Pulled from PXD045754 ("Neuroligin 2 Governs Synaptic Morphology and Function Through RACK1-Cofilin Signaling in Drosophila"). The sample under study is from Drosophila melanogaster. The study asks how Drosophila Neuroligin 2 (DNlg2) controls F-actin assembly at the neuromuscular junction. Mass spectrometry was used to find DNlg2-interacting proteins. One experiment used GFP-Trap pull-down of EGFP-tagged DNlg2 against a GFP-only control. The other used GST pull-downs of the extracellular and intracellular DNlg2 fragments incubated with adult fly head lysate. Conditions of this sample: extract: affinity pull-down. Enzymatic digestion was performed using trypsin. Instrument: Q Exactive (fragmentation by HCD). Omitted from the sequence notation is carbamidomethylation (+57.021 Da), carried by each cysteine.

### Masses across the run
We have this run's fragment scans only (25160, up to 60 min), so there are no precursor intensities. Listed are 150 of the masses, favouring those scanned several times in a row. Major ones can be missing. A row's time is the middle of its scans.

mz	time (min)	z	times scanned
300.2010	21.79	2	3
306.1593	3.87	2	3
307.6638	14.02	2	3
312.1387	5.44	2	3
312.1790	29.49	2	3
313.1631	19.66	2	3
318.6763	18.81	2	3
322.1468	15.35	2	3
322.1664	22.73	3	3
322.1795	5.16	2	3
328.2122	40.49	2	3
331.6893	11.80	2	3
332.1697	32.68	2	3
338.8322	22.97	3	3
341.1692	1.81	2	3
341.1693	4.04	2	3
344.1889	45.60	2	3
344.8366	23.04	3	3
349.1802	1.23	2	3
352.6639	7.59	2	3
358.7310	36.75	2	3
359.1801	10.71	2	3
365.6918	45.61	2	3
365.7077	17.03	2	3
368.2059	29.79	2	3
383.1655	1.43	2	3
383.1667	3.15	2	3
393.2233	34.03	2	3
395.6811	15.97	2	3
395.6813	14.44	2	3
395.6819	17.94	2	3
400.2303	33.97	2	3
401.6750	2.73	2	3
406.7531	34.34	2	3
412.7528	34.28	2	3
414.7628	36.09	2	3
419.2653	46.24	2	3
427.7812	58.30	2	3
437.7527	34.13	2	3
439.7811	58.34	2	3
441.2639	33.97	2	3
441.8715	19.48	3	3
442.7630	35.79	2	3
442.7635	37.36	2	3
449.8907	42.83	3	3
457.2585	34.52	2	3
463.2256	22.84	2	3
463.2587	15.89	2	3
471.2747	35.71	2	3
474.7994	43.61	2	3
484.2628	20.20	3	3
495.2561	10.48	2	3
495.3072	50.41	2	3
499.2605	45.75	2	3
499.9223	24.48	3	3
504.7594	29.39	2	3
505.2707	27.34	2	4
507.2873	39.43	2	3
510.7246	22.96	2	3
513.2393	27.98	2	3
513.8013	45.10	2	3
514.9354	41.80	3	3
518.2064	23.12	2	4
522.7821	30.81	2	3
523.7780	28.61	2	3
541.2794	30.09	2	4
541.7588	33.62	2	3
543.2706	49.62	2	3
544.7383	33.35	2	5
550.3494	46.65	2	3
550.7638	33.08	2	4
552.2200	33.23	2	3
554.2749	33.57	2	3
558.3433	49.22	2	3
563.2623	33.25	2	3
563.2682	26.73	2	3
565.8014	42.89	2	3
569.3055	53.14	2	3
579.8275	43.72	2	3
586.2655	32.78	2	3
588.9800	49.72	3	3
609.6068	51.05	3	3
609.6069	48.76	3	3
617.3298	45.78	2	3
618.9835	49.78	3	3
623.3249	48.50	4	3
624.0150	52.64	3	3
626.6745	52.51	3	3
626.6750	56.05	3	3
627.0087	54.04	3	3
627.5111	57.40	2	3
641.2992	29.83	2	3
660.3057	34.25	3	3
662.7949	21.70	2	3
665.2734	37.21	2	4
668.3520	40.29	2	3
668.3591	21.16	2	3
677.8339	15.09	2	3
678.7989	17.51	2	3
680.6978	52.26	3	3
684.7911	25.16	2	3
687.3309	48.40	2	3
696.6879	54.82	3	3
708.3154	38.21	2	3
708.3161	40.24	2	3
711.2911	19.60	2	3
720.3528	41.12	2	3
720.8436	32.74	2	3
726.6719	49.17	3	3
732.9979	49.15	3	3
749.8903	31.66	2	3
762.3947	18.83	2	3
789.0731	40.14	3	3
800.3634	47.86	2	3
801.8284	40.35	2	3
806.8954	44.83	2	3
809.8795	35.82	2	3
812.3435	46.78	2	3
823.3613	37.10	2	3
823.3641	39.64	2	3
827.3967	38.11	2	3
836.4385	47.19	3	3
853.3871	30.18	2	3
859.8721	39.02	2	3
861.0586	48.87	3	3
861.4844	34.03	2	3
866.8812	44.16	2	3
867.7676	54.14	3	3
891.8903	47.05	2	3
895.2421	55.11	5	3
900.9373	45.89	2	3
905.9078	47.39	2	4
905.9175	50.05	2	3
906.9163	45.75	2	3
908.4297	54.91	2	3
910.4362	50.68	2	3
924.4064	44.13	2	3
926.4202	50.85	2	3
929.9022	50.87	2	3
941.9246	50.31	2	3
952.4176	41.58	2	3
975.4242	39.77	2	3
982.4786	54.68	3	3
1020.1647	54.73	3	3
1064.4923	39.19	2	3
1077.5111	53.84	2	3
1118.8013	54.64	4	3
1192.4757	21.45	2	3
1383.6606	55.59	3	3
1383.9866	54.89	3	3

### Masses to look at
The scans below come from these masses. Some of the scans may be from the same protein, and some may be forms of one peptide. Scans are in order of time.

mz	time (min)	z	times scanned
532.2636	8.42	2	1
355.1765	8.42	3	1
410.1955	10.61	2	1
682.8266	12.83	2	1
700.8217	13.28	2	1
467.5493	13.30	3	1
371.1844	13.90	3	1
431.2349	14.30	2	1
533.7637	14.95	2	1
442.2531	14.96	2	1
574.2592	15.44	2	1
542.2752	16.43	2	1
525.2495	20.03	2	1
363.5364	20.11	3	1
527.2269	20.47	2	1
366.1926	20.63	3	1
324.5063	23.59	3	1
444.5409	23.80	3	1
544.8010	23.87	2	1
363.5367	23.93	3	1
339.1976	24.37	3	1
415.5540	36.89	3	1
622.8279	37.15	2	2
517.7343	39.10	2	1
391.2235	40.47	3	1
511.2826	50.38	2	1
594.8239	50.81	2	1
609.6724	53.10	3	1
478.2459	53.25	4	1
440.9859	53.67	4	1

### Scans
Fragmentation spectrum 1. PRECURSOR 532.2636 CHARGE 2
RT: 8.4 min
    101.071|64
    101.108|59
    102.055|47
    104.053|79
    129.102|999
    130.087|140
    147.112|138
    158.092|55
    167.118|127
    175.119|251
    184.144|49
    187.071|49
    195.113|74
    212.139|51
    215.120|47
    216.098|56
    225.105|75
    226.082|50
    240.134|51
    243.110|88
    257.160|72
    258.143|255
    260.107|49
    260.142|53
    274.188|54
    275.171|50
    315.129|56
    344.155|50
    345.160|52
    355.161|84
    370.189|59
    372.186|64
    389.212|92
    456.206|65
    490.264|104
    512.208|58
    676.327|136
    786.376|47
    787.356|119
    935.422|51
What each peak is: 147.112 [y1 +K] | 275.171 [y2 +Q] | 389.212 [y3 +N] | 490.264 [y4 +T] | 676.327 [y6 +GE] | 935.422 [y8 +MQ] | 260.142 [b2 +KM] | 129.102 [y1-H2O] | 130.087 [y1-NH3] | 257.160 [y2-H2O] | 258.143 [y2-NH3] | 372.186 [y3-NH3] | 786.376 [y7-H2O] | 787.356 [y7-NH3] | 370.189 [b3-H2O] | 101.108 [a1] | 315.129 [int(QGE)] | 344.155 [int(TNQ)] | 101.071 [immonium Q] | 102.055 [immonium E] | 104.053 [immonium M]
Plausible peptides:
1) KMQGETNQK: 99%
Source protein: Myosin heavy chain, muscle (Mhc, P05661)

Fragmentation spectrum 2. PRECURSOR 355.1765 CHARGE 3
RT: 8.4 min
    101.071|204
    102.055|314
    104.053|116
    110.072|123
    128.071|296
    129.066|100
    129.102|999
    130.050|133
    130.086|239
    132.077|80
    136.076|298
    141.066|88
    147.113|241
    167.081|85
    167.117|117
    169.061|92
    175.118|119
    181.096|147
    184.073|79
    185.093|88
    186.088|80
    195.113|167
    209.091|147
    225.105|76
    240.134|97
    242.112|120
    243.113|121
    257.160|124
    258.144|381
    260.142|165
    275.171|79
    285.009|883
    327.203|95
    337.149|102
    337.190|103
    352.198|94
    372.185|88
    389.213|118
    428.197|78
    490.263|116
Same neutral mass as scan 1, at another charge and at about the same time. The peaks in common include that scan's b2, y1, y2, y3 and y4.
What each peak is: 147.113 [y1 +K] | 275.171 [y2 +Q] | 389.213 [y3 +N] | 195.113 [y3^2+] | 490.263 [y4 +T] | 260.142 [b2 +KM] | 129.102 [y1-H2O] | 130.086 [y1-NH3] | 257.160 [y2-H2O] | 258.144 [y2-NH3] | 372.185 [y3-NH3] | 243.113 [b2-NH3] | 186.088 [b3-NH3^2+] | 428.197 [b4-NH3] | 101.071 [immonium Q] | 102.055 [immonium E] | 104.053 [immonium M]
Plausible peptides:
1) KMQGETNQK: 90%
Source protein: Myosin heavy chain, muscle (Mhc, P05661)

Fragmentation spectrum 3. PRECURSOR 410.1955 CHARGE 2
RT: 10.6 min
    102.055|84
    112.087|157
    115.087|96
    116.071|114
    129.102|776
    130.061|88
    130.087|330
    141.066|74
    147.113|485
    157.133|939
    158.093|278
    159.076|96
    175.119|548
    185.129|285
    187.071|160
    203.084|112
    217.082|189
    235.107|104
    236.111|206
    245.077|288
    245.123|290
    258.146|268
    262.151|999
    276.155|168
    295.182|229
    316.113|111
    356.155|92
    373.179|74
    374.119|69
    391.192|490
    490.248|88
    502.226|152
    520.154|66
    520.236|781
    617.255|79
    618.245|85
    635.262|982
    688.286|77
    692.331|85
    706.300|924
What each peak is: 175.119 [y1 +R] | 262.151 [y2 +S] | 391.192 [y3 +E] | 520.236 [y4 +E] | 635.262 [y5 +D] | 706.300 [y6 +A] | 185.129 [b2 +LA] | 158.093 [y1-NH3] | 245.123 [y2-NH3] | 373.179 [y3-H2O] | 502.226 [y4-H2O] | 617.255 [y5-H2O] | 688.286 [y6-H2O] | 157.133 [a2] | 159.076 [int(AD-CO)] | 187.071 [int(AD)] | 217.082 [int(ES)] | 245.077 [int(DE)] | 316.113 [int(ADE)] | 374.119 [int(DEE)] | 102.055 [immonium E] | 112.087 [immonium R-NH3]
Plausible peptides:
1) LADEESR: 99%
Source protein: Myosin heavy chain, muscle (Mhc, P05661)

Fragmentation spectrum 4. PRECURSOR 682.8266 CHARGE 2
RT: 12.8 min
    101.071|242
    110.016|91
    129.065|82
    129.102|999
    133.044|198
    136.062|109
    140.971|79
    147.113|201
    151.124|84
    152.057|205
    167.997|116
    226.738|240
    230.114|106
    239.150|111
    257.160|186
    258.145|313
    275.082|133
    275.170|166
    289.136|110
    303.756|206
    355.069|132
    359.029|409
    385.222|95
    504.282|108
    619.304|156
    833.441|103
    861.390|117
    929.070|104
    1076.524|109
What each peak is: 147.113 [y1 +K] | 275.170 [y2 +Q] | 504.282 [y4 +TQ] | 619.304 [y5 +D] | 833.441 [y7 +TL] | 1076.524 [y9 +NE] | 289.136 [b2 +KC] | 861.390 [b7] | 129.102 [y1-H2O] | 257.160 [y2-H2O] | 258.145 [y2-NH3] | 385.222 [y3-H2O] | 101.071 [immonium Q] | 133.044 [immonium C(cam)]
Plausible peptides:
1) KCNETLDTQQK: 99%
Source protein: Myosin heavy chain, muscle (Mhc, P05661)

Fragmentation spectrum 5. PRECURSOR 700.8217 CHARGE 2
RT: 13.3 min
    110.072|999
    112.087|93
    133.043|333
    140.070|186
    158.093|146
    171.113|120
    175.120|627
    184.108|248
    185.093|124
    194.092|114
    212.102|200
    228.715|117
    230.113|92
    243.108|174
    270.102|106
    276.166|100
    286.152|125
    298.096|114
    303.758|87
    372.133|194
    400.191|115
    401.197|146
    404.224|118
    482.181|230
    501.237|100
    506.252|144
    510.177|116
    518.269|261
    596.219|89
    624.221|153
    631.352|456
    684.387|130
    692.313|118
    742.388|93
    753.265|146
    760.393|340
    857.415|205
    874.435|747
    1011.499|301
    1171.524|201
What each peak is: 175.120 [y1 +R] | 276.166 [y2 +T] | 404.224 [y3 +Q] | 518.269 [y4 +N] | 631.352 [y5 +L] | 760.393 [y6 +E] | 874.435 [y7 +N] | 1011.499 [y8 +H] | 506.252 [y8^2+] | 1171.524 [y9 +C] | 230.113 [b2 +QT] | 158.093 [y1-NH3] | 501.237 [y4-NH3] | 742.388 [y6-H2O] | 857.415 [y7-NH3] | 212.102 [b2-H2O] | 372.133 [b3-H2O] | 510.177 [b4-NH3] | 624.221 [b5-NH3] | 753.265 [b6-NH3] | 692.313 [prec-NH3^2+] | 243.108 [int(NQ)] | 270.102 [int(CH-CO)] | 298.096 [int(CH)] | 110.072 [immonium H] | 112.087 [immonium R-NH3] | 133.043 [immonium C(cam)]
Plausible peptides:
1) QTCHNELNQTR: 99%
Source protein: Myosin heavy chain, muscle (Mhc, P05661)

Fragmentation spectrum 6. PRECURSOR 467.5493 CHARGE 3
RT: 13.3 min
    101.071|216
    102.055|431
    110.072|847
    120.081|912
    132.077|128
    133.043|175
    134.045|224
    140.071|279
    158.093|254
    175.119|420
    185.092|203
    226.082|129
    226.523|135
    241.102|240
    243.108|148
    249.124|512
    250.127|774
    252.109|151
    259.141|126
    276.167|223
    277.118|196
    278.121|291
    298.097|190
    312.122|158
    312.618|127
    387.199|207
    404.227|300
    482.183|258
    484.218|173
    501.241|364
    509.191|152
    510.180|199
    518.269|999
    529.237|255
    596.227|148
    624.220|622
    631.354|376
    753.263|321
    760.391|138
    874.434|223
The same neutral mass as scan 5, in a different charge state and at about the same time. The peaks in common include scan 5's y1, y2, y3, y4, y5, y6 and y7.
What each peak is: 175.119 [y1 +R] | 276.167 [y2 +T] | 404.227 [y3 +Q] | 518.269 [y4 +N] | 631.354 [y5 +L] | 760.391 [y6 +E] | 874.434 [y7 +N] | 158.093 [y1-NH3] | 259.141 [y2-NH3] | 387.199 [y3-NH3] | 501.241 [y4-NH3] | 509.191 [b4-H2O] | 510.180 [b4-NH3] | 624.220 [b5-NH3] | 312.122 [b5-H2O^2+] | 312.618 [b5-NH3^2+] | 753.263 [b6-NH3] | 101.071 [a1] | 243.108 [int(NQ)] | 252.109 [int(HN)] | 298.097 [int(CH)] | 102.055 [immonium E] | 110.072 [immonium H] | 133.043 [immonium C(cam)]
Plausible peptides:
1) QTCHNELNQTR: 99%
Source protein: Myosin heavy chain, muscle (Mhc, P05661)

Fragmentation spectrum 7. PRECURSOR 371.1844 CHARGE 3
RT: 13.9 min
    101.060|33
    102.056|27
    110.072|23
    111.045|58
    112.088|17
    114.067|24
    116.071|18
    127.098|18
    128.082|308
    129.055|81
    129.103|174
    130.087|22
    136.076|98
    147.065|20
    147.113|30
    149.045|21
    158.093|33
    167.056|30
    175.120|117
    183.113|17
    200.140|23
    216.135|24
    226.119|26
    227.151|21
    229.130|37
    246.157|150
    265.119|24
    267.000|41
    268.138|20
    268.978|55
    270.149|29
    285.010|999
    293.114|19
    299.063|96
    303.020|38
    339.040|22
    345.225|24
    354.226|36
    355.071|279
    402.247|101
What each peak is: 175.120 [y1 +R] | 246.157 [y2 +A] | 345.225 [y3 +V] | 402.247 [y4 +G] | 216.135 [b2 +SK] | 158.093 [y1-NH3] | 229.130 [y2-NH3] | 102.056 [immonium E] | 112.088 [immonium R-NH3] | 136.076 [immonium Y]
Plausible peptides:
1) SKYESDGVAR: 99%
Source protein: Myosin heavy chain, muscle (Mhc, P05661)

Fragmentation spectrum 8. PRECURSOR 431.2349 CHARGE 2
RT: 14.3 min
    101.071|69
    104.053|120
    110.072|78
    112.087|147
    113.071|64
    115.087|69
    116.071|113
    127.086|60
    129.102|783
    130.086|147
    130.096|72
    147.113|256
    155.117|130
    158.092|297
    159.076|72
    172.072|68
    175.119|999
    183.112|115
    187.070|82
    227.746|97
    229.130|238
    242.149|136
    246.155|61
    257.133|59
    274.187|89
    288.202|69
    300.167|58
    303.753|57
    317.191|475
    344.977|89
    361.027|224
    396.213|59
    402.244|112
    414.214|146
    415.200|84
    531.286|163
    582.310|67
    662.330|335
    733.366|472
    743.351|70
What each peak is: 175.119 [y1 +R] | 246.155 [y2 +A] | 317.191 [y3 +A] | 531.286 [y5 +VD] | 662.330 [y6 +M] | 733.366 [y7 +A] | 158.092 [y1-NH3] | 229.130 [y2-NH3] | 300.167 [y3-NH3] | 414.214 [y4-H2O] | 415.200 [y4-NH3] | 183.112 [b2-NH3] | 159.076 [int(DA-CO)] | 187.070 [int(DA)] | 104.053 [immonium M] | 112.087 [immonium R-NH3]
Plausible peptides:
1) KAMVDAAR: 99%
Source protein: Myosin heavy chain, muscle (Mhc, P05661)

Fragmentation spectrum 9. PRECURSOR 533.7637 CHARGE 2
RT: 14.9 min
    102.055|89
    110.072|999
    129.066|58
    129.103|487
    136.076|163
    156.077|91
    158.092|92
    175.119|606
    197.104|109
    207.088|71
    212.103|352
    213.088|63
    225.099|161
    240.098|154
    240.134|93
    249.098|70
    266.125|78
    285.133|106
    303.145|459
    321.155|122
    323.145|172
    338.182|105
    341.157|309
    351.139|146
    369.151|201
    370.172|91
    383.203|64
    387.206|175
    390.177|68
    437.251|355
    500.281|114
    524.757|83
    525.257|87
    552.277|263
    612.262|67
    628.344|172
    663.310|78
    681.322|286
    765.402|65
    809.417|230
What each peak is: 175.119 [y1 +R] | 338.182 [y2 +Y] | 437.251 [y3 +V] | 552.277 [y4 +D] | 681.322 [y5 +E] | 809.417 [y6 +K] | 158.092 [y1-NH3] | 321.155 [y2-NH3] | 663.310 [y5-H2O] | 240.098 [b2-H2O] | 612.262 [b5-H2O] | 524.757 [prec-H2O^2+] | 102.055 [immonium E] | 136.076 [immonium Y] | 525.257 [prec-H2O^2+ M+1]
Plausible peptides:
1) QEKEDVYR: 99%
Source protein: Myosin heavy chain, muscle (Mhc, P05661)

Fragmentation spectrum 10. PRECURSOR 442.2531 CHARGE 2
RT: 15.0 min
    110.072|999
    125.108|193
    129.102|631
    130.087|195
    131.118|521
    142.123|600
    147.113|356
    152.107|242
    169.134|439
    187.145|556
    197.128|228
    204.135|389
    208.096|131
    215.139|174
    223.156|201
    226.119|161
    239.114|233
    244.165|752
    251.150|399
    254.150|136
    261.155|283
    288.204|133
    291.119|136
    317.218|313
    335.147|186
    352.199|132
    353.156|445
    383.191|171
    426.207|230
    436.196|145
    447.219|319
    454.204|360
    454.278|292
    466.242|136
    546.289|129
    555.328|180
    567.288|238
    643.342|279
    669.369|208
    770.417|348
What each peak is: 147.113 [y1 +K] | 204.135 [y2 +G] | 317.218 [y3 +L] | 454.278 [y4 +H] | 555.328 [y5 +T] | 669.369 [y6 +N] | 770.417 [y7 +T] | 215.139 [b2 +LT] | 567.288 [b5 +NTH] | 129.102 [y1-H2O] | 130.087 [y1-NH3] | 197.128 [b2-H2O] | 187.145 [a2] | 335.147 [int(NTH-H2O)] | 352.199 [int(THL)] | 353.156 [int(NTH)] | 454.204 [int(TNTH)] | 466.242 [int(NTHL)] | 110.072 [immonium H]
Plausible peptides:
1) LTNTHLGK: 99%
Source protein: Myosin heavy chain, muscle (Mhc, P05661)

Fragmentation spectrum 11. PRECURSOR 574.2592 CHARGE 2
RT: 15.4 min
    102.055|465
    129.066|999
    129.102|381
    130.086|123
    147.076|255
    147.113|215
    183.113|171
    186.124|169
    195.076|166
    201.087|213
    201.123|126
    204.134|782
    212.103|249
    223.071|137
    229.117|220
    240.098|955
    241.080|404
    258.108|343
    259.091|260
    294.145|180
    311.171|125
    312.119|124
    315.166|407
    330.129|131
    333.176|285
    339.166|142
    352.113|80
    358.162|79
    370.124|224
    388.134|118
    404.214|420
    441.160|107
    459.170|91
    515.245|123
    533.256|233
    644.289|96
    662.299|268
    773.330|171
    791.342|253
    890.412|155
What each peak is: 147.113 [y1 +K] | 204.134 [y2 +G] | 333.176 [y3 +E] | 404.214 [y4 +A] | 533.256 [y5 +E] | 662.299 [y6 +E] | 791.342 [y7 +E] | 890.412 [y8 +V] | 258.108 [b2 +EQ] | 129.102 [y1-H2O] | 130.086 [y1-NH3] | 186.124 [y2-H2O] | 315.166 [y3-H2O] | 515.245 [y5-H2O] | 644.289 [y6-H2O] | 773.330 [y7-H2O] | 240.098 [b2-H2O] | 241.080 [b2-NH3] | 339.166 [b3-H2O] | 102.055 [a1] | 201.087 [int(EA)] | 201.123 [int(VE-CO)] | 229.117 [int(VE)] | 259.091 [int(EE)] | 312.119 [int(EEA-H2O)] | 330.129 [int(EEA)] | 358.162 [int(VEE)] | 370.124 [int(EEE-H2O)] | 388.134 [int(EEE)] | 459.170 [int(EEEA)]
Plausible peptides:
1) EQVEEEAEGK: 99%
Source protein: Myosin heavy chain, muscle (Mhc, P05661)

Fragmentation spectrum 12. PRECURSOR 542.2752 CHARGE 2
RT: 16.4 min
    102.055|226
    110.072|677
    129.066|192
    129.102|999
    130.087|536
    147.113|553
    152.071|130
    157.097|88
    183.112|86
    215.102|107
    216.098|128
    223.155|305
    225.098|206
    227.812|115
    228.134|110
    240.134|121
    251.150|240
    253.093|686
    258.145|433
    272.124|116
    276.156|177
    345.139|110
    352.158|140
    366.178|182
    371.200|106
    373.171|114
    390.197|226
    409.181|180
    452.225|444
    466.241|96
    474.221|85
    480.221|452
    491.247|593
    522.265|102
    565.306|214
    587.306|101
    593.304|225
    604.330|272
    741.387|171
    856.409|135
What each peak is: 147.113 [y1 +K] | 276.156 [y2 +E] | 390.197 [y3 +N] | 491.247 [y4 +T] | 604.330 [y5 +I] | 741.387 [y6 +H] | 371.200 [y6^2+] | 856.409 [y7 +D] | 129.066 [b2 +AG] | 228.134 [b3 +V] | 480.221 [b5 +DH] | 593.304 [b6 +I] | 129.102 [y1-H2O] | 130.087 [y1-NH3] | 258.145 [y2-H2O] | 373.171 [y3-NH3] | 474.221 [y4-NH3] | 587.306 [y5-NH3] | 452.225 [a5] | 565.306 [a6] | 157.097 [int(GV)] | 215.102 [int(VD)] | 216.098 [int(TN)] | 223.155 [int(HI-CO)] | 225.098 [int(DH-CO)] | 251.150 [int(HI)] | 253.093 [int(DH)] | 272.124 [int(GVD)] | 345.139 [int(TNE)] | 366.178 [int(DHI)] | 409.181 [int(GVDH)] | 466.241 [int(HITN)] | 102.055 [immonium E] | 110.072 [immonium H]
Plausible peptides:
1) AGVDHITNEK: 99%
Source protein: a variant or close relative of Myosin heavy chain, muscle (Mhc, P05661)

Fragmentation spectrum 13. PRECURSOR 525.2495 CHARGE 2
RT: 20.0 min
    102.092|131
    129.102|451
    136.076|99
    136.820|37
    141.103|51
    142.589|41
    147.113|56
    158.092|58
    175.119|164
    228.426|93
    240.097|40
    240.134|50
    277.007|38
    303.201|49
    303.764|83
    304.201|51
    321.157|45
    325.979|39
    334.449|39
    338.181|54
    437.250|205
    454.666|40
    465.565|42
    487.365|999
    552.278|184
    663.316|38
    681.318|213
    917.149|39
Compared with scan 9, the neutral mass is about 17.03 Da lighter. Shared peaks include scan 9's y1, y2, y3, y4 and y5.
What each peak is: 175.119 [y1 +R] | 338.181 [y2 +Y] | 437.250 [y3 +V] | 552.278 [y4 +D] | 681.318 [y5 +E] | 158.092 [y1-NH3] | 321.157 [y2-NH3] | 663.316 [y5-H2O] | 136.076 [immonium Y]
Plausible peptides:
1) [Gln->pyro-Glu]-QEKEDVYR: 99%
Source protein: Myosin heavy chain, muscle (Mhc, P05661)

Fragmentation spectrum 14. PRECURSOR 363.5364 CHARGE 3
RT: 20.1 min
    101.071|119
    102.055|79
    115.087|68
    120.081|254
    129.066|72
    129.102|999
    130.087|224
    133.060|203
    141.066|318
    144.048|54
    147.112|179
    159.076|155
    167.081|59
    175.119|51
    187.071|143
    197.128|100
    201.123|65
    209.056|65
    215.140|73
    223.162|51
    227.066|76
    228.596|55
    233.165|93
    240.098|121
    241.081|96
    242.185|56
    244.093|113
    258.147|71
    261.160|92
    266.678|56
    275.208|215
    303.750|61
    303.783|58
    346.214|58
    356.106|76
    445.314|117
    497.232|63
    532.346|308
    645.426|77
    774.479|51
What each peak is: 147.112 [y1 +K] | 275.208 [y2 +K] | 445.314 [y4 +GL] | 223.162 [y4^2+] | 532.346 [y5 +S] | 266.678 [y5^2+] | 645.426 [y6 +I] | 774.479 [y7 +E] | 187.071 [b2 +AD] | 129.102 [y1-H2O] | 130.087 [y1-NH3] | 159.076 [a2] | 258.147 [int(ISG)] | 101.071 [immonium Q] | 102.055 [immonium E]
Plausible peptides:
1) ADQEISGLKK: 99%
Source protein: Myosin heavy chain, muscle (Mhc, P05661)

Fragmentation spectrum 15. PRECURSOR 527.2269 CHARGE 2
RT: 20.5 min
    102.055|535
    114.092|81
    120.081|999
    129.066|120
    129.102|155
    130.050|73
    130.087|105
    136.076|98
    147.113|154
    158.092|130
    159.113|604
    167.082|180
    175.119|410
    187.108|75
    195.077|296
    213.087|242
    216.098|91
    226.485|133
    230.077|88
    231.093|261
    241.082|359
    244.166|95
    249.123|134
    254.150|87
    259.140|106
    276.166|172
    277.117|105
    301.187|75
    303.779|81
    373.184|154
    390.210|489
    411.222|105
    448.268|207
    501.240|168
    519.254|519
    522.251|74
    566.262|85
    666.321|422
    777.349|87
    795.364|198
What each peak is: 175.119 [y1 +R] | 276.166 [y2 +T] | 390.210 [y3 +N] | 519.254 [y4 +E] | 666.321 [y5 +F] | 795.364 [y6 +E] | 158.092 [y1-NH3] | 259.140 [y2-NH3] | 373.184 [y3-NH3] | 501.240 [y4-H2O] | 777.349 [y6-H2O] | 241.082 [b2-H2O] | 102.055 [a1] | 216.098 [int(NT)] | 249.123 [int(EF-CO)] | 277.117 [int(EF)] | 120.081 [immonium F]
Plausible peptides:
1) EEEFENTR: 99%
Source protein: Myosin heavy chain, muscle (Mhc, P05661)

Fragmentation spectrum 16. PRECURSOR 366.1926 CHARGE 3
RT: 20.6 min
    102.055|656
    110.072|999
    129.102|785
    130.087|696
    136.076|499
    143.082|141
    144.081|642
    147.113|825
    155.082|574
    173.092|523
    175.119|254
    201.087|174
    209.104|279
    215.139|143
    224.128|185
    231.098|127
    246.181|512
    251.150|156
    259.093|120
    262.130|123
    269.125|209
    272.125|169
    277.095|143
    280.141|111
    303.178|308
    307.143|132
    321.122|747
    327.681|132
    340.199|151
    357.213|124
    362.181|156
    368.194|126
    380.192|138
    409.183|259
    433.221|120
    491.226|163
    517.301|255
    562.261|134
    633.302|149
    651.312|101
What each peak is: 147.113 [y1 +K] | 246.181 [y2 +V] | 517.301 [y5 +AAE] | 327.681 [y6^2+ +H] | 201.087 [b2 +AE] | 651.312 [b6] | 129.102 [y1-H2O] | 130.087 [y1-NH3] | 357.213 [y3-H2O] | 562.261 [b5-H2O] | 633.302 [b6-H2O] | 173.092 [a2] | 272.125 [int(AAE)] | 280.141 [int(HAA)] | 362.181 [int(ELH-H2O)] | 380.192 [int(ELH)] | 409.183 [int(HAAE)] | 102.055 [immonium E] | 110.072 [immonium H]
Plausible peptides:
1) AEELHAAEVK: 99%
Source protein: Myosin heavy chain, muscle (Mhc, P05661)

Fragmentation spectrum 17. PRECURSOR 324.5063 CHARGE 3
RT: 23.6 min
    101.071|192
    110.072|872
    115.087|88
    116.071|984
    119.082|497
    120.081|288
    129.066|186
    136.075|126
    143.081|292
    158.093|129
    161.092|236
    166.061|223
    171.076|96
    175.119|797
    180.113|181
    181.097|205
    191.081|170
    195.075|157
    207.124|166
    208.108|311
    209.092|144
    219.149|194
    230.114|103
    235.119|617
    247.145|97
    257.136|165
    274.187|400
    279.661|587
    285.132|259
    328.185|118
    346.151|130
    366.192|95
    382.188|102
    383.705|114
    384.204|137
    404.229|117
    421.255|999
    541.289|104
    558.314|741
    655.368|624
What each peak is: 175.119 [y1 +R] | 274.187 [y2 +V] | 421.255 [y3 +F] | 558.314 [y4 +H] | 279.661 [y4^2+] | 655.368 [y5 +P] | 328.185 [y5^2+] | 158.093 [y1-NH3] | 404.229 [y3-NH3] | 541.289 [y4-NH3] | 383.705 [y6-NH3^2+] | 171.076 [b2-H2O] | 161.092 [a2] | 207.124 [int(PH-CO)] | 219.149 [int(FV-CO)] | 230.114 [int(TQ)] | 235.119 [int(PH)] | 247.145 [int(FV)] | 285.132 [int(HF)] | 382.188 [int(PHF)] | 384.204 [int(HFV)] | 101.071 [immonium Q] | 110.072 [immonium H] | 120.081 [immonium F]
Plausible peptides:
1) STQPHFVR: 99%
Source protein: Myosin heavy chain, muscle (Mhc, P05661)

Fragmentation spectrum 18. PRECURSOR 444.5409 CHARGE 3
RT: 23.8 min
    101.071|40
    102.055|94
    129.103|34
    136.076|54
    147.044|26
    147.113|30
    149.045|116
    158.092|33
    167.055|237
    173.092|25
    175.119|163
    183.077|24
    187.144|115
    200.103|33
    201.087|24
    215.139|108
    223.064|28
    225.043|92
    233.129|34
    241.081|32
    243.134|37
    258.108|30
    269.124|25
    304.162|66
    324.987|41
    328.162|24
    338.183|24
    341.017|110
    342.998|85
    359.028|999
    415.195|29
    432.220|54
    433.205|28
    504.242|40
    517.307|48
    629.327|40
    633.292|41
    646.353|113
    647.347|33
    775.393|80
What each peak is: 175.119 [y1 +R] | 304.162 [y2 +E] | 433.205 [y3 +E] | 504.242 [y4 +A] | 633.292 [y5 +E] | 200.103 [b2 +AQ] | 328.162 [b3 +Q] | 158.092 [y1-NH3] | 415.195 [y3-H2O] | 183.077 [b2-NH3] | 101.071 [immonium Q] | 102.055 [immonium E]
Plausible peptides:
1) AQQELEEAEER: 90%
Source protein: Myosin heavy chain, muscle (Mhc, P05661)

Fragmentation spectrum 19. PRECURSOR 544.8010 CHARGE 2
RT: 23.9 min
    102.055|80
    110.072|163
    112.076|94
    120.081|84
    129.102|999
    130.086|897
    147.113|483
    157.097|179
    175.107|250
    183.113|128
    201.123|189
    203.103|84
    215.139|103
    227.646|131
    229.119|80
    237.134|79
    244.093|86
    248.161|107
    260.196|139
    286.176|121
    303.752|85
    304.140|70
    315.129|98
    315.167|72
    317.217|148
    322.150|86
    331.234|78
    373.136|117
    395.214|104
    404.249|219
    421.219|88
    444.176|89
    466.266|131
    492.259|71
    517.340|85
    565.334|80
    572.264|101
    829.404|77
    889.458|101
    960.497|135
What each peak is: 147.113 [y1 +K] | 260.196 [y2 +L] | 317.217 [y3 +G] | 404.249 [y4 +S] | 889.458 [y8] | 960.497 [y9 +A] | 315.167 [b3 +KAD] | 572.264 [b5 +QE] | 829.404 [b8 +ISG] | 129.102 [y1-H2O] | 130.086 [y1-NH3] | 183.113 [b2-NH3] | 315.129 [int(ADQ)] | 373.136 [int(DQE)] | 102.055 [immonium E]
Plausible peptides:
1) KADQEISGLK: 99%
Source protein: Myosin heavy chain, muscle (Mhc, P05661)

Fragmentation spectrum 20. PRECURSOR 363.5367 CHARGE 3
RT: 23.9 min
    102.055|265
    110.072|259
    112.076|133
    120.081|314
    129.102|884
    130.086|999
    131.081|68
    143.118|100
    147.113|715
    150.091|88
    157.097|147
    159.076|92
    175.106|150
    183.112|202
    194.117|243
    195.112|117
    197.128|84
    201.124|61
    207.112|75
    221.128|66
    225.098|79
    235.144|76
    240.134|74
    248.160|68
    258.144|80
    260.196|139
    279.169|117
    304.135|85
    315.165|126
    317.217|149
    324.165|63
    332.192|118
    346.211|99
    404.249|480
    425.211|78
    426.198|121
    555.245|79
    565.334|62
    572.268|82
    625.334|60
The same neutral mass as scan 19, at another charge and at about the same time. Shared peaks include that scan's b3, b5, y1, y2, y3 and y4.
What each peak is: 147.113 [y1 +K] | 260.196 [y2 +L] | 317.217 [y3 +G] | 404.249 [y4 +S] | 315.165 [b3 +KAD] | 572.268 [b5 +QE] | 129.102 [y1-H2O] | 130.086 [y1-NH3] | 194.117 [y4-NH3^2+] | 183.112 [b2-NH3] | 425.211 [b4-H2O] | 426.198 [b4-NH3] | 555.245 [b5-NH3] | 201.124 [int(IS)] | 240.134 [int(ISG-H2O)] | 258.144 [int(ISG)] | 102.055 [immonium E]
Plausible peptides:
1) KADQEISGLK: 99%
Source protein: Myosin heavy chain, muscle (Mhc, P05661)

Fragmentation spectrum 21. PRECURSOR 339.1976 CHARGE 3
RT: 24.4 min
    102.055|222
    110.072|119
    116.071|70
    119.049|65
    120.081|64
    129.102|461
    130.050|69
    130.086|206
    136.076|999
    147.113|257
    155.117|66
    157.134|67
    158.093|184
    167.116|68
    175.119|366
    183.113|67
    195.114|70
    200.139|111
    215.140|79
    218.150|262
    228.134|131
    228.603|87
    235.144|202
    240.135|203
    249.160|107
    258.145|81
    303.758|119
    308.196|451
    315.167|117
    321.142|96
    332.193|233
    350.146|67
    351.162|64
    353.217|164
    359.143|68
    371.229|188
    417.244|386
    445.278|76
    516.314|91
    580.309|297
What each peak is: 147.113 [y1 +K] | 218.150 [y2 +A] | 332.193 [y3 +N] | 445.278 [y4 +L] | 516.314 [y5 +A] | 258.145 [b2 +KE] | 371.229 [b3 +L] | 129.102 [y1-H2O] | 130.086 [y1-NH3] | 200.139 [y2-H2O] | 315.167 [y3-NH3] | 240.135 [b2-H2O] | 353.217 [b3-H2O] | 102.055 [immonium E]
Plausible peptides:
1) KELEALNAK: 99%
Source protein: Myosin heavy chain, muscle (Mhc, P05661)

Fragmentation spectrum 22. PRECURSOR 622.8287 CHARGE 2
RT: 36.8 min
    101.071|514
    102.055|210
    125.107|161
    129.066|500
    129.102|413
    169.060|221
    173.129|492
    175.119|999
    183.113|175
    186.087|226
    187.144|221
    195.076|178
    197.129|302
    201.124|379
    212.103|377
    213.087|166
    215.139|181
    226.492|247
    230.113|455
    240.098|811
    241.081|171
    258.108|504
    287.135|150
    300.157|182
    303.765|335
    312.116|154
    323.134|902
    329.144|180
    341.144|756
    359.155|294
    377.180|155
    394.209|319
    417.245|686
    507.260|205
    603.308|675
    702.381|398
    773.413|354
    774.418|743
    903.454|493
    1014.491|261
What each peak is: 175.119 [y1 +R] | 417.245 [y3 +LE] | 603.308 [y5 +AD] | 702.381 [y6 +V] | 773.413 [y7 +A] | 215.139 [b2 +LT] | 287.135 [y2-NH3] | 197.129 [b2-H2O] | 187.144 [a2] | 300.157 [int(EAV)] | 329.144 [int(QEA)] | 341.144 [int(TQE-H2O)] | 359.155 [int(TQE)] | 101.071 [immonium Q] | 102.055 [immonium E]
Plausible peptides:
1) LTQEAVADLER: 99%
Source protein: Myosin heavy chain, muscle (Mhc, P05661)

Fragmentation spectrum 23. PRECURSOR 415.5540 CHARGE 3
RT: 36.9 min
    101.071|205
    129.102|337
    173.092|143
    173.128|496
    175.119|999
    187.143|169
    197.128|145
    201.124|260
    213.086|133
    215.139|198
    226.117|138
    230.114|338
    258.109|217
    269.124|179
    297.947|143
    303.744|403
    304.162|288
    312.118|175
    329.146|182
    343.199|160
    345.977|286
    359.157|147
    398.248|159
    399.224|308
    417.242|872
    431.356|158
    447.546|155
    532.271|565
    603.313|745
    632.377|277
The same neutral mass as scan 22, at another charge and at about the same time. Shared peaks include scan 22's b2, y1, y3 and y5.
What each peak is: 175.119 [y1 +R] | 304.162 [y2 +E] | 417.242 [y3 +L] | 532.271 [y4 +D] | 603.313 [y5 +A] | 215.139 [b2 +LT] | 343.199 [b3 +Q] | 197.128 [b2-H2O] | 187.143 [a2] | 230.114 [int(TQ)] | 258.109 [int(QE)] | 329.146 [int(QEA)] | 359.157 [int(TQE)] | 399.224 [int(VADL)] | 101.071 [immonium Q]
Plausible peptides:
1) LTQEAVADLER: 99%
Source protein: Myosin heavy chain, muscle (Mhc, P05661)

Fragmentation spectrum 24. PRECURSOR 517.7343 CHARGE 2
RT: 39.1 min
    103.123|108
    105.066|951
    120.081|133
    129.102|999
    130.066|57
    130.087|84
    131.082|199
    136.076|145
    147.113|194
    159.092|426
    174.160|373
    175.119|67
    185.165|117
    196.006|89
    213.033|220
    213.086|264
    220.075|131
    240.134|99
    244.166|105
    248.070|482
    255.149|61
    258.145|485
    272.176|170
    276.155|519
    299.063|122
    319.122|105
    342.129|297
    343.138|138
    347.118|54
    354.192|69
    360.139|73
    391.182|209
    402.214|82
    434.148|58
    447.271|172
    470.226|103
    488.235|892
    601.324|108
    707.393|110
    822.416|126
What each peak is: 147.113 [y1 +K] | 276.155 [y2 +E] | 391.182 [y3 +D] | 488.235 [y4 +P] | 601.324 [y5 +I] | 248.070 [b2 +SC] | 434.148 [b3 +W] | 129.102 [y1-H2O] | 130.087 [y1-NH3] | 258.145 [y2-H2O] | 470.226 [y4-H2O] | 220.075 [a2] | 213.086 [int(PD)] | 319.122 [int(CW-CO)] | 342.129 [int(PDE)] | 347.118 [int(CW)] | 159.092 [immonium W]
Plausible peptides:
1) SCWIPDEK: 99%
Source protein: Myosin heavy chain, muscle (Mhc, P05661)

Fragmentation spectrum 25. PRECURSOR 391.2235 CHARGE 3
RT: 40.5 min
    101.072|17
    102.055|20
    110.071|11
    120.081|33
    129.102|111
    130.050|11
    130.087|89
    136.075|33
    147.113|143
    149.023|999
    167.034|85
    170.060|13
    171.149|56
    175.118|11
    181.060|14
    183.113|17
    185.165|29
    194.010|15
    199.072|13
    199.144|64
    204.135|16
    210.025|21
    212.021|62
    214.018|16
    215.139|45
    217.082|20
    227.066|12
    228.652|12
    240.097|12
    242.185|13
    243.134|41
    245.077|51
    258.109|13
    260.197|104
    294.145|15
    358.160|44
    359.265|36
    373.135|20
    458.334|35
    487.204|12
What each peak is: 147.113 [y1 +K] | 260.197 [y2 +L] | 359.265 [y3 +V] | 458.334 [y4 +V] | 243.134 [b2 +LE] | 358.160 [b3 +D] | 487.204 [b4 +E] | 129.102 [y1-H2O] | 130.087 [y1-NH3] | 242.185 [y2-H2O] | 215.139 [a2] | 373.135 [int(DEQ)] | 101.072 [immonium Q] | 102.055 [immonium E]
Plausible peptides:
1) LEDEQVVVLK: 99%
Source protein: Myosin heavy chain, muscle (Mhc, P05661)

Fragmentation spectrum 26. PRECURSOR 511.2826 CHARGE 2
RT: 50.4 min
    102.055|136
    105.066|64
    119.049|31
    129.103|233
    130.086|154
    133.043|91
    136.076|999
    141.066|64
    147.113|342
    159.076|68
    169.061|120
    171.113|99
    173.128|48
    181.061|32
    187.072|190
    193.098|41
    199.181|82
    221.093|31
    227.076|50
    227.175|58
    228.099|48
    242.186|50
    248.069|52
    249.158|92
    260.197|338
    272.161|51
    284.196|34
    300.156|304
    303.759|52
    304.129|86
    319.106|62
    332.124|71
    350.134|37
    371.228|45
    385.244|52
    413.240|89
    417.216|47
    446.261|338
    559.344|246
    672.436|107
What each peak is: 147.113 [y1 +K] | 260.197 [y2 +I] | 446.261 [y4 +GE] | 559.344 [y5 +L] | 187.072 [b2 +EG] | 350.134 [b3 +Y] | 129.103 [y1-H2O] | 130.086 [y1-NH3] | 242.186 [y2-H2O] | 371.228 [y3-H2O] | 169.061 [b2-H2O] | 332.124 [b3-H2O] | 102.055 [a1] | 159.076 [a2] | 171.113 [int(LG)] | 193.098 [int(GY-CO)] | 199.181 [int(LL-CO)] | 221.093 [int(GY)] | 227.175 [int(LL)] | 284.196 [int(LLG)] | 300.156 [int(LGE)] | 413.240 [int(LLGE)] | 136.076 [immonium Y]
Plausible peptides:
1) EGYLLGEIK: 99%
Source protein: Myosin heavy chain, muscle (Mhc, P05661)

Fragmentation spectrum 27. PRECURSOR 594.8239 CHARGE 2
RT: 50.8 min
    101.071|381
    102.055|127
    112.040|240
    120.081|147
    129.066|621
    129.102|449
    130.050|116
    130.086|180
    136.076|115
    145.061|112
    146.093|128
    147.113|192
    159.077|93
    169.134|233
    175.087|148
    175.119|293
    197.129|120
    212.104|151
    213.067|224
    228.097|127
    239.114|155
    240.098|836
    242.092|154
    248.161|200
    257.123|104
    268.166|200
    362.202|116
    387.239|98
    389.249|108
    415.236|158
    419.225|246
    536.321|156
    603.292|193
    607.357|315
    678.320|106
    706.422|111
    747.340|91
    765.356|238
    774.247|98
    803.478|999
What each peak is: 175.119 [y1 +R] | 389.249 [y3 +LT] | 536.321 [y4 +F] | 607.357 [y5 +A] | 706.422 [y6 +V] | 803.478 [y7 +P] | 130.050 [b1 +[Acetyl]-S] | 240.098 [b2-H2O] | 102.055 [a1] | 268.166 [int(PVA)] | 415.236 [int(PVAF)] | 101.071 [immonium Q] | 120.081 [immonium F]
Plausible peptides:
1) [Acetyl]-SQQPVAFLTR: 99%
Source protein: 6-pyruvoyl tetrahydrobiopterin synthase (pr, P48611)

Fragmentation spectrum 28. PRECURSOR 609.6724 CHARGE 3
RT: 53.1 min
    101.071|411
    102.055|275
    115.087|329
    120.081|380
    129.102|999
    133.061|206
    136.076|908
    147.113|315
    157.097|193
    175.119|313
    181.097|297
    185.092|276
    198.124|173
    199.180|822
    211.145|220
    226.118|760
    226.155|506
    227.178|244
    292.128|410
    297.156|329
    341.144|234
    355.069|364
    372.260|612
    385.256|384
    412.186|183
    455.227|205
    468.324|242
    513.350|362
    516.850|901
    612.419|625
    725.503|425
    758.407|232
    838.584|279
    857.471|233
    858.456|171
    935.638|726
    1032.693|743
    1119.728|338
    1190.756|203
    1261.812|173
What each peak is: 147.113 [y1 +K] | 372.260 [y3 +PK] | 758.407 [y7] | 857.471 [y8 +V] | 292.128 [b2 +YQ] | 129.102 [y1-H2O] | 101.071 [immonium Q] | 136.076 [immonium Y]
Plausible peptides:
1) YQILNPAGIVGVDDPKK: 90%
Source protein: a variant or close relative of Myosin heavy chain, muscle (Mhc, P05661)
Likely interfering peptide: IIDPQAASPPLIVKPLR (3+), giving 175.119 [y1] | 385.256 [y3] | 513.350 [y4] | 612.419 [y5] | 725.503 [y6] | 838.584 [y7] | 935.638 [y8] | 1032.693 [y9] | 1119.728 [y10] | 1190.756 [y11]

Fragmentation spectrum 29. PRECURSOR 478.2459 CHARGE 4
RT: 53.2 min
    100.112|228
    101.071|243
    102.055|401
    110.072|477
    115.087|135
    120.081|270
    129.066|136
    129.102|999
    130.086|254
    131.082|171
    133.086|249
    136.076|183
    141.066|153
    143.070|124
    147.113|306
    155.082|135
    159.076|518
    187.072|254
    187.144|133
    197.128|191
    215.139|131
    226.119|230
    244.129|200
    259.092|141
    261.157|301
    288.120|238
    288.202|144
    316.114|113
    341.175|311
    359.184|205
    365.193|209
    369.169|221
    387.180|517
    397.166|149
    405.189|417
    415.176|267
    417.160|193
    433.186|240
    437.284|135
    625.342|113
What each peak is: 147.113 [y1 +K] | 261.157 [y2 +N] | 131.082 [y2^2+] | 625.342 [y5 +NHL] | 159.076 [b2 +TG] | 288.120 [b3 +E] | 417.160 [b4 +E] | 129.102 [y1-H2O] | 130.086 [y1-NH3] | 244.129 [y2-NH3] | 141.066 [b2-H2O] | 316.114 [int(GEE)] | 365.193 [int(INH)] | 101.071 [immonium Q] | 102.055 [immonium E] | 110.072 [immonium H]
Plausible peptides:
1) TGEELQAAEDKINHLNK: 90%
Source protein: Myosin heavy chain, muscle (Mhc, P05661)

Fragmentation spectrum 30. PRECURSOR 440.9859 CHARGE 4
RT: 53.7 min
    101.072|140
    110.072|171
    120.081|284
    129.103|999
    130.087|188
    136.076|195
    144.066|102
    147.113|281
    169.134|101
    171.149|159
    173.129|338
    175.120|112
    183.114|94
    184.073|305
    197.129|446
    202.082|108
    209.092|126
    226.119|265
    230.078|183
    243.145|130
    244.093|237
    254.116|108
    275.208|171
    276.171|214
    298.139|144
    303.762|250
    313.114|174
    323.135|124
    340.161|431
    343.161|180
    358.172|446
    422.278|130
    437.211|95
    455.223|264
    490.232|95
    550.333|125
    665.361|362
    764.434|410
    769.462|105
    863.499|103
What each peak is: 147.113 [y1 +K] | 275.208 [y2 +K] | 422.278 [y3 +F] | 550.333 [y4 +Q] | 665.361 [y5 +D] | 764.434 [y6 +V] | 863.499 [y7 +V] | 243.145 [b2 +NK] | 358.172 [b3 +D] | 455.223 [b4 +P] | 129.103 [y1-H2O] | 130.087 [y1-NH3] | 226.119 [b2-NH3] | 340.161 [b3-H2O] | 437.211 [b4-H2O] | 202.082 [int(ND-CO)] | 230.078 [int(ND)] | 244.093 [int(DQ)] | 276.171 [int(FK)] | 343.161 [int(LND)] | 490.232 [int(VDQF)] | 101.072 [immonium Q] | 120.081 [immonium F]
Plausible peptides:
1) NKDPLNDTVVDQFKK: 99%
Source protein: Myosin heavy chain, muscle (Mhc, P05661)

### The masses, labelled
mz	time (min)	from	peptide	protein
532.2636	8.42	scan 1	KMQGETNQK	Mhc
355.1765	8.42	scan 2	KMQGETNQK	Mhc
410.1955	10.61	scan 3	LADEESR	Mhc
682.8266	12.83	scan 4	KCNETLDTQQK	Mhc
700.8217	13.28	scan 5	QTCHNELNQTR	Mhc
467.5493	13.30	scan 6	QTCHNELNQTR	Mhc
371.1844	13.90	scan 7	SKYESDGVAR	Mhc
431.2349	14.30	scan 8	KAMVDAAR	Mhc
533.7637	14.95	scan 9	QEKEDVYR	Mhc
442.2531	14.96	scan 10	LTNTHLGK	Mhc
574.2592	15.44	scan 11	EQVEEEAEGK	Mhc
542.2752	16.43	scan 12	AGVDHITNEK	a variant or close relative of Mhc
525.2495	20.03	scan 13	[Gln->pyro-Glu]-QEKEDVYR	Mhc
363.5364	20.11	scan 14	ADQEISGLKK	Mhc
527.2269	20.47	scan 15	EEEFENTR	Mhc
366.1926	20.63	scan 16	AEELHAAEVK	Mhc
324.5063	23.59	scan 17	STQPHFVR	Mhc
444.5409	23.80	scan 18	AQQELEEAEER	Mhc
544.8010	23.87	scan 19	KADQEISGLK	Mhc
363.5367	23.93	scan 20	KADQEISGLK	Mhc
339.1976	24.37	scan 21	KELEALNAK	Mhc
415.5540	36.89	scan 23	LTQEAVADLER	Mhc
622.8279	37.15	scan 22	LTQEAVADLER	Mhc
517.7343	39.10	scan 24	SCWIPDEK	Mhc
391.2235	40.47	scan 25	LEDEQVVVLK	Mhc
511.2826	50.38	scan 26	EGYLLGEIK	Mhc
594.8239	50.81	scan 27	[Acetyl]-SQQPVAFLTR	pr
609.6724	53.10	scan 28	YQILNPAGIVGVDDPKK	a variant or close relative of Mhc
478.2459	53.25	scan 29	TGEELQAAEDKINHLNK	Mhc
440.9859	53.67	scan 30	NKDPLNDTVVDQFKK	Mhc

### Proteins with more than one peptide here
- Scans 1, 2, 3, 4, 5, 6, 7, 8, 9, 10, 11, 12, 13, 14, 15, 16, 17, 18, 19, 20, 21, 22, 23, 24, 25, 26, 28, 29 and 30: 24 peptides of Myosin heavy chain, muscle (Mhc, P05661) or of its close relatives.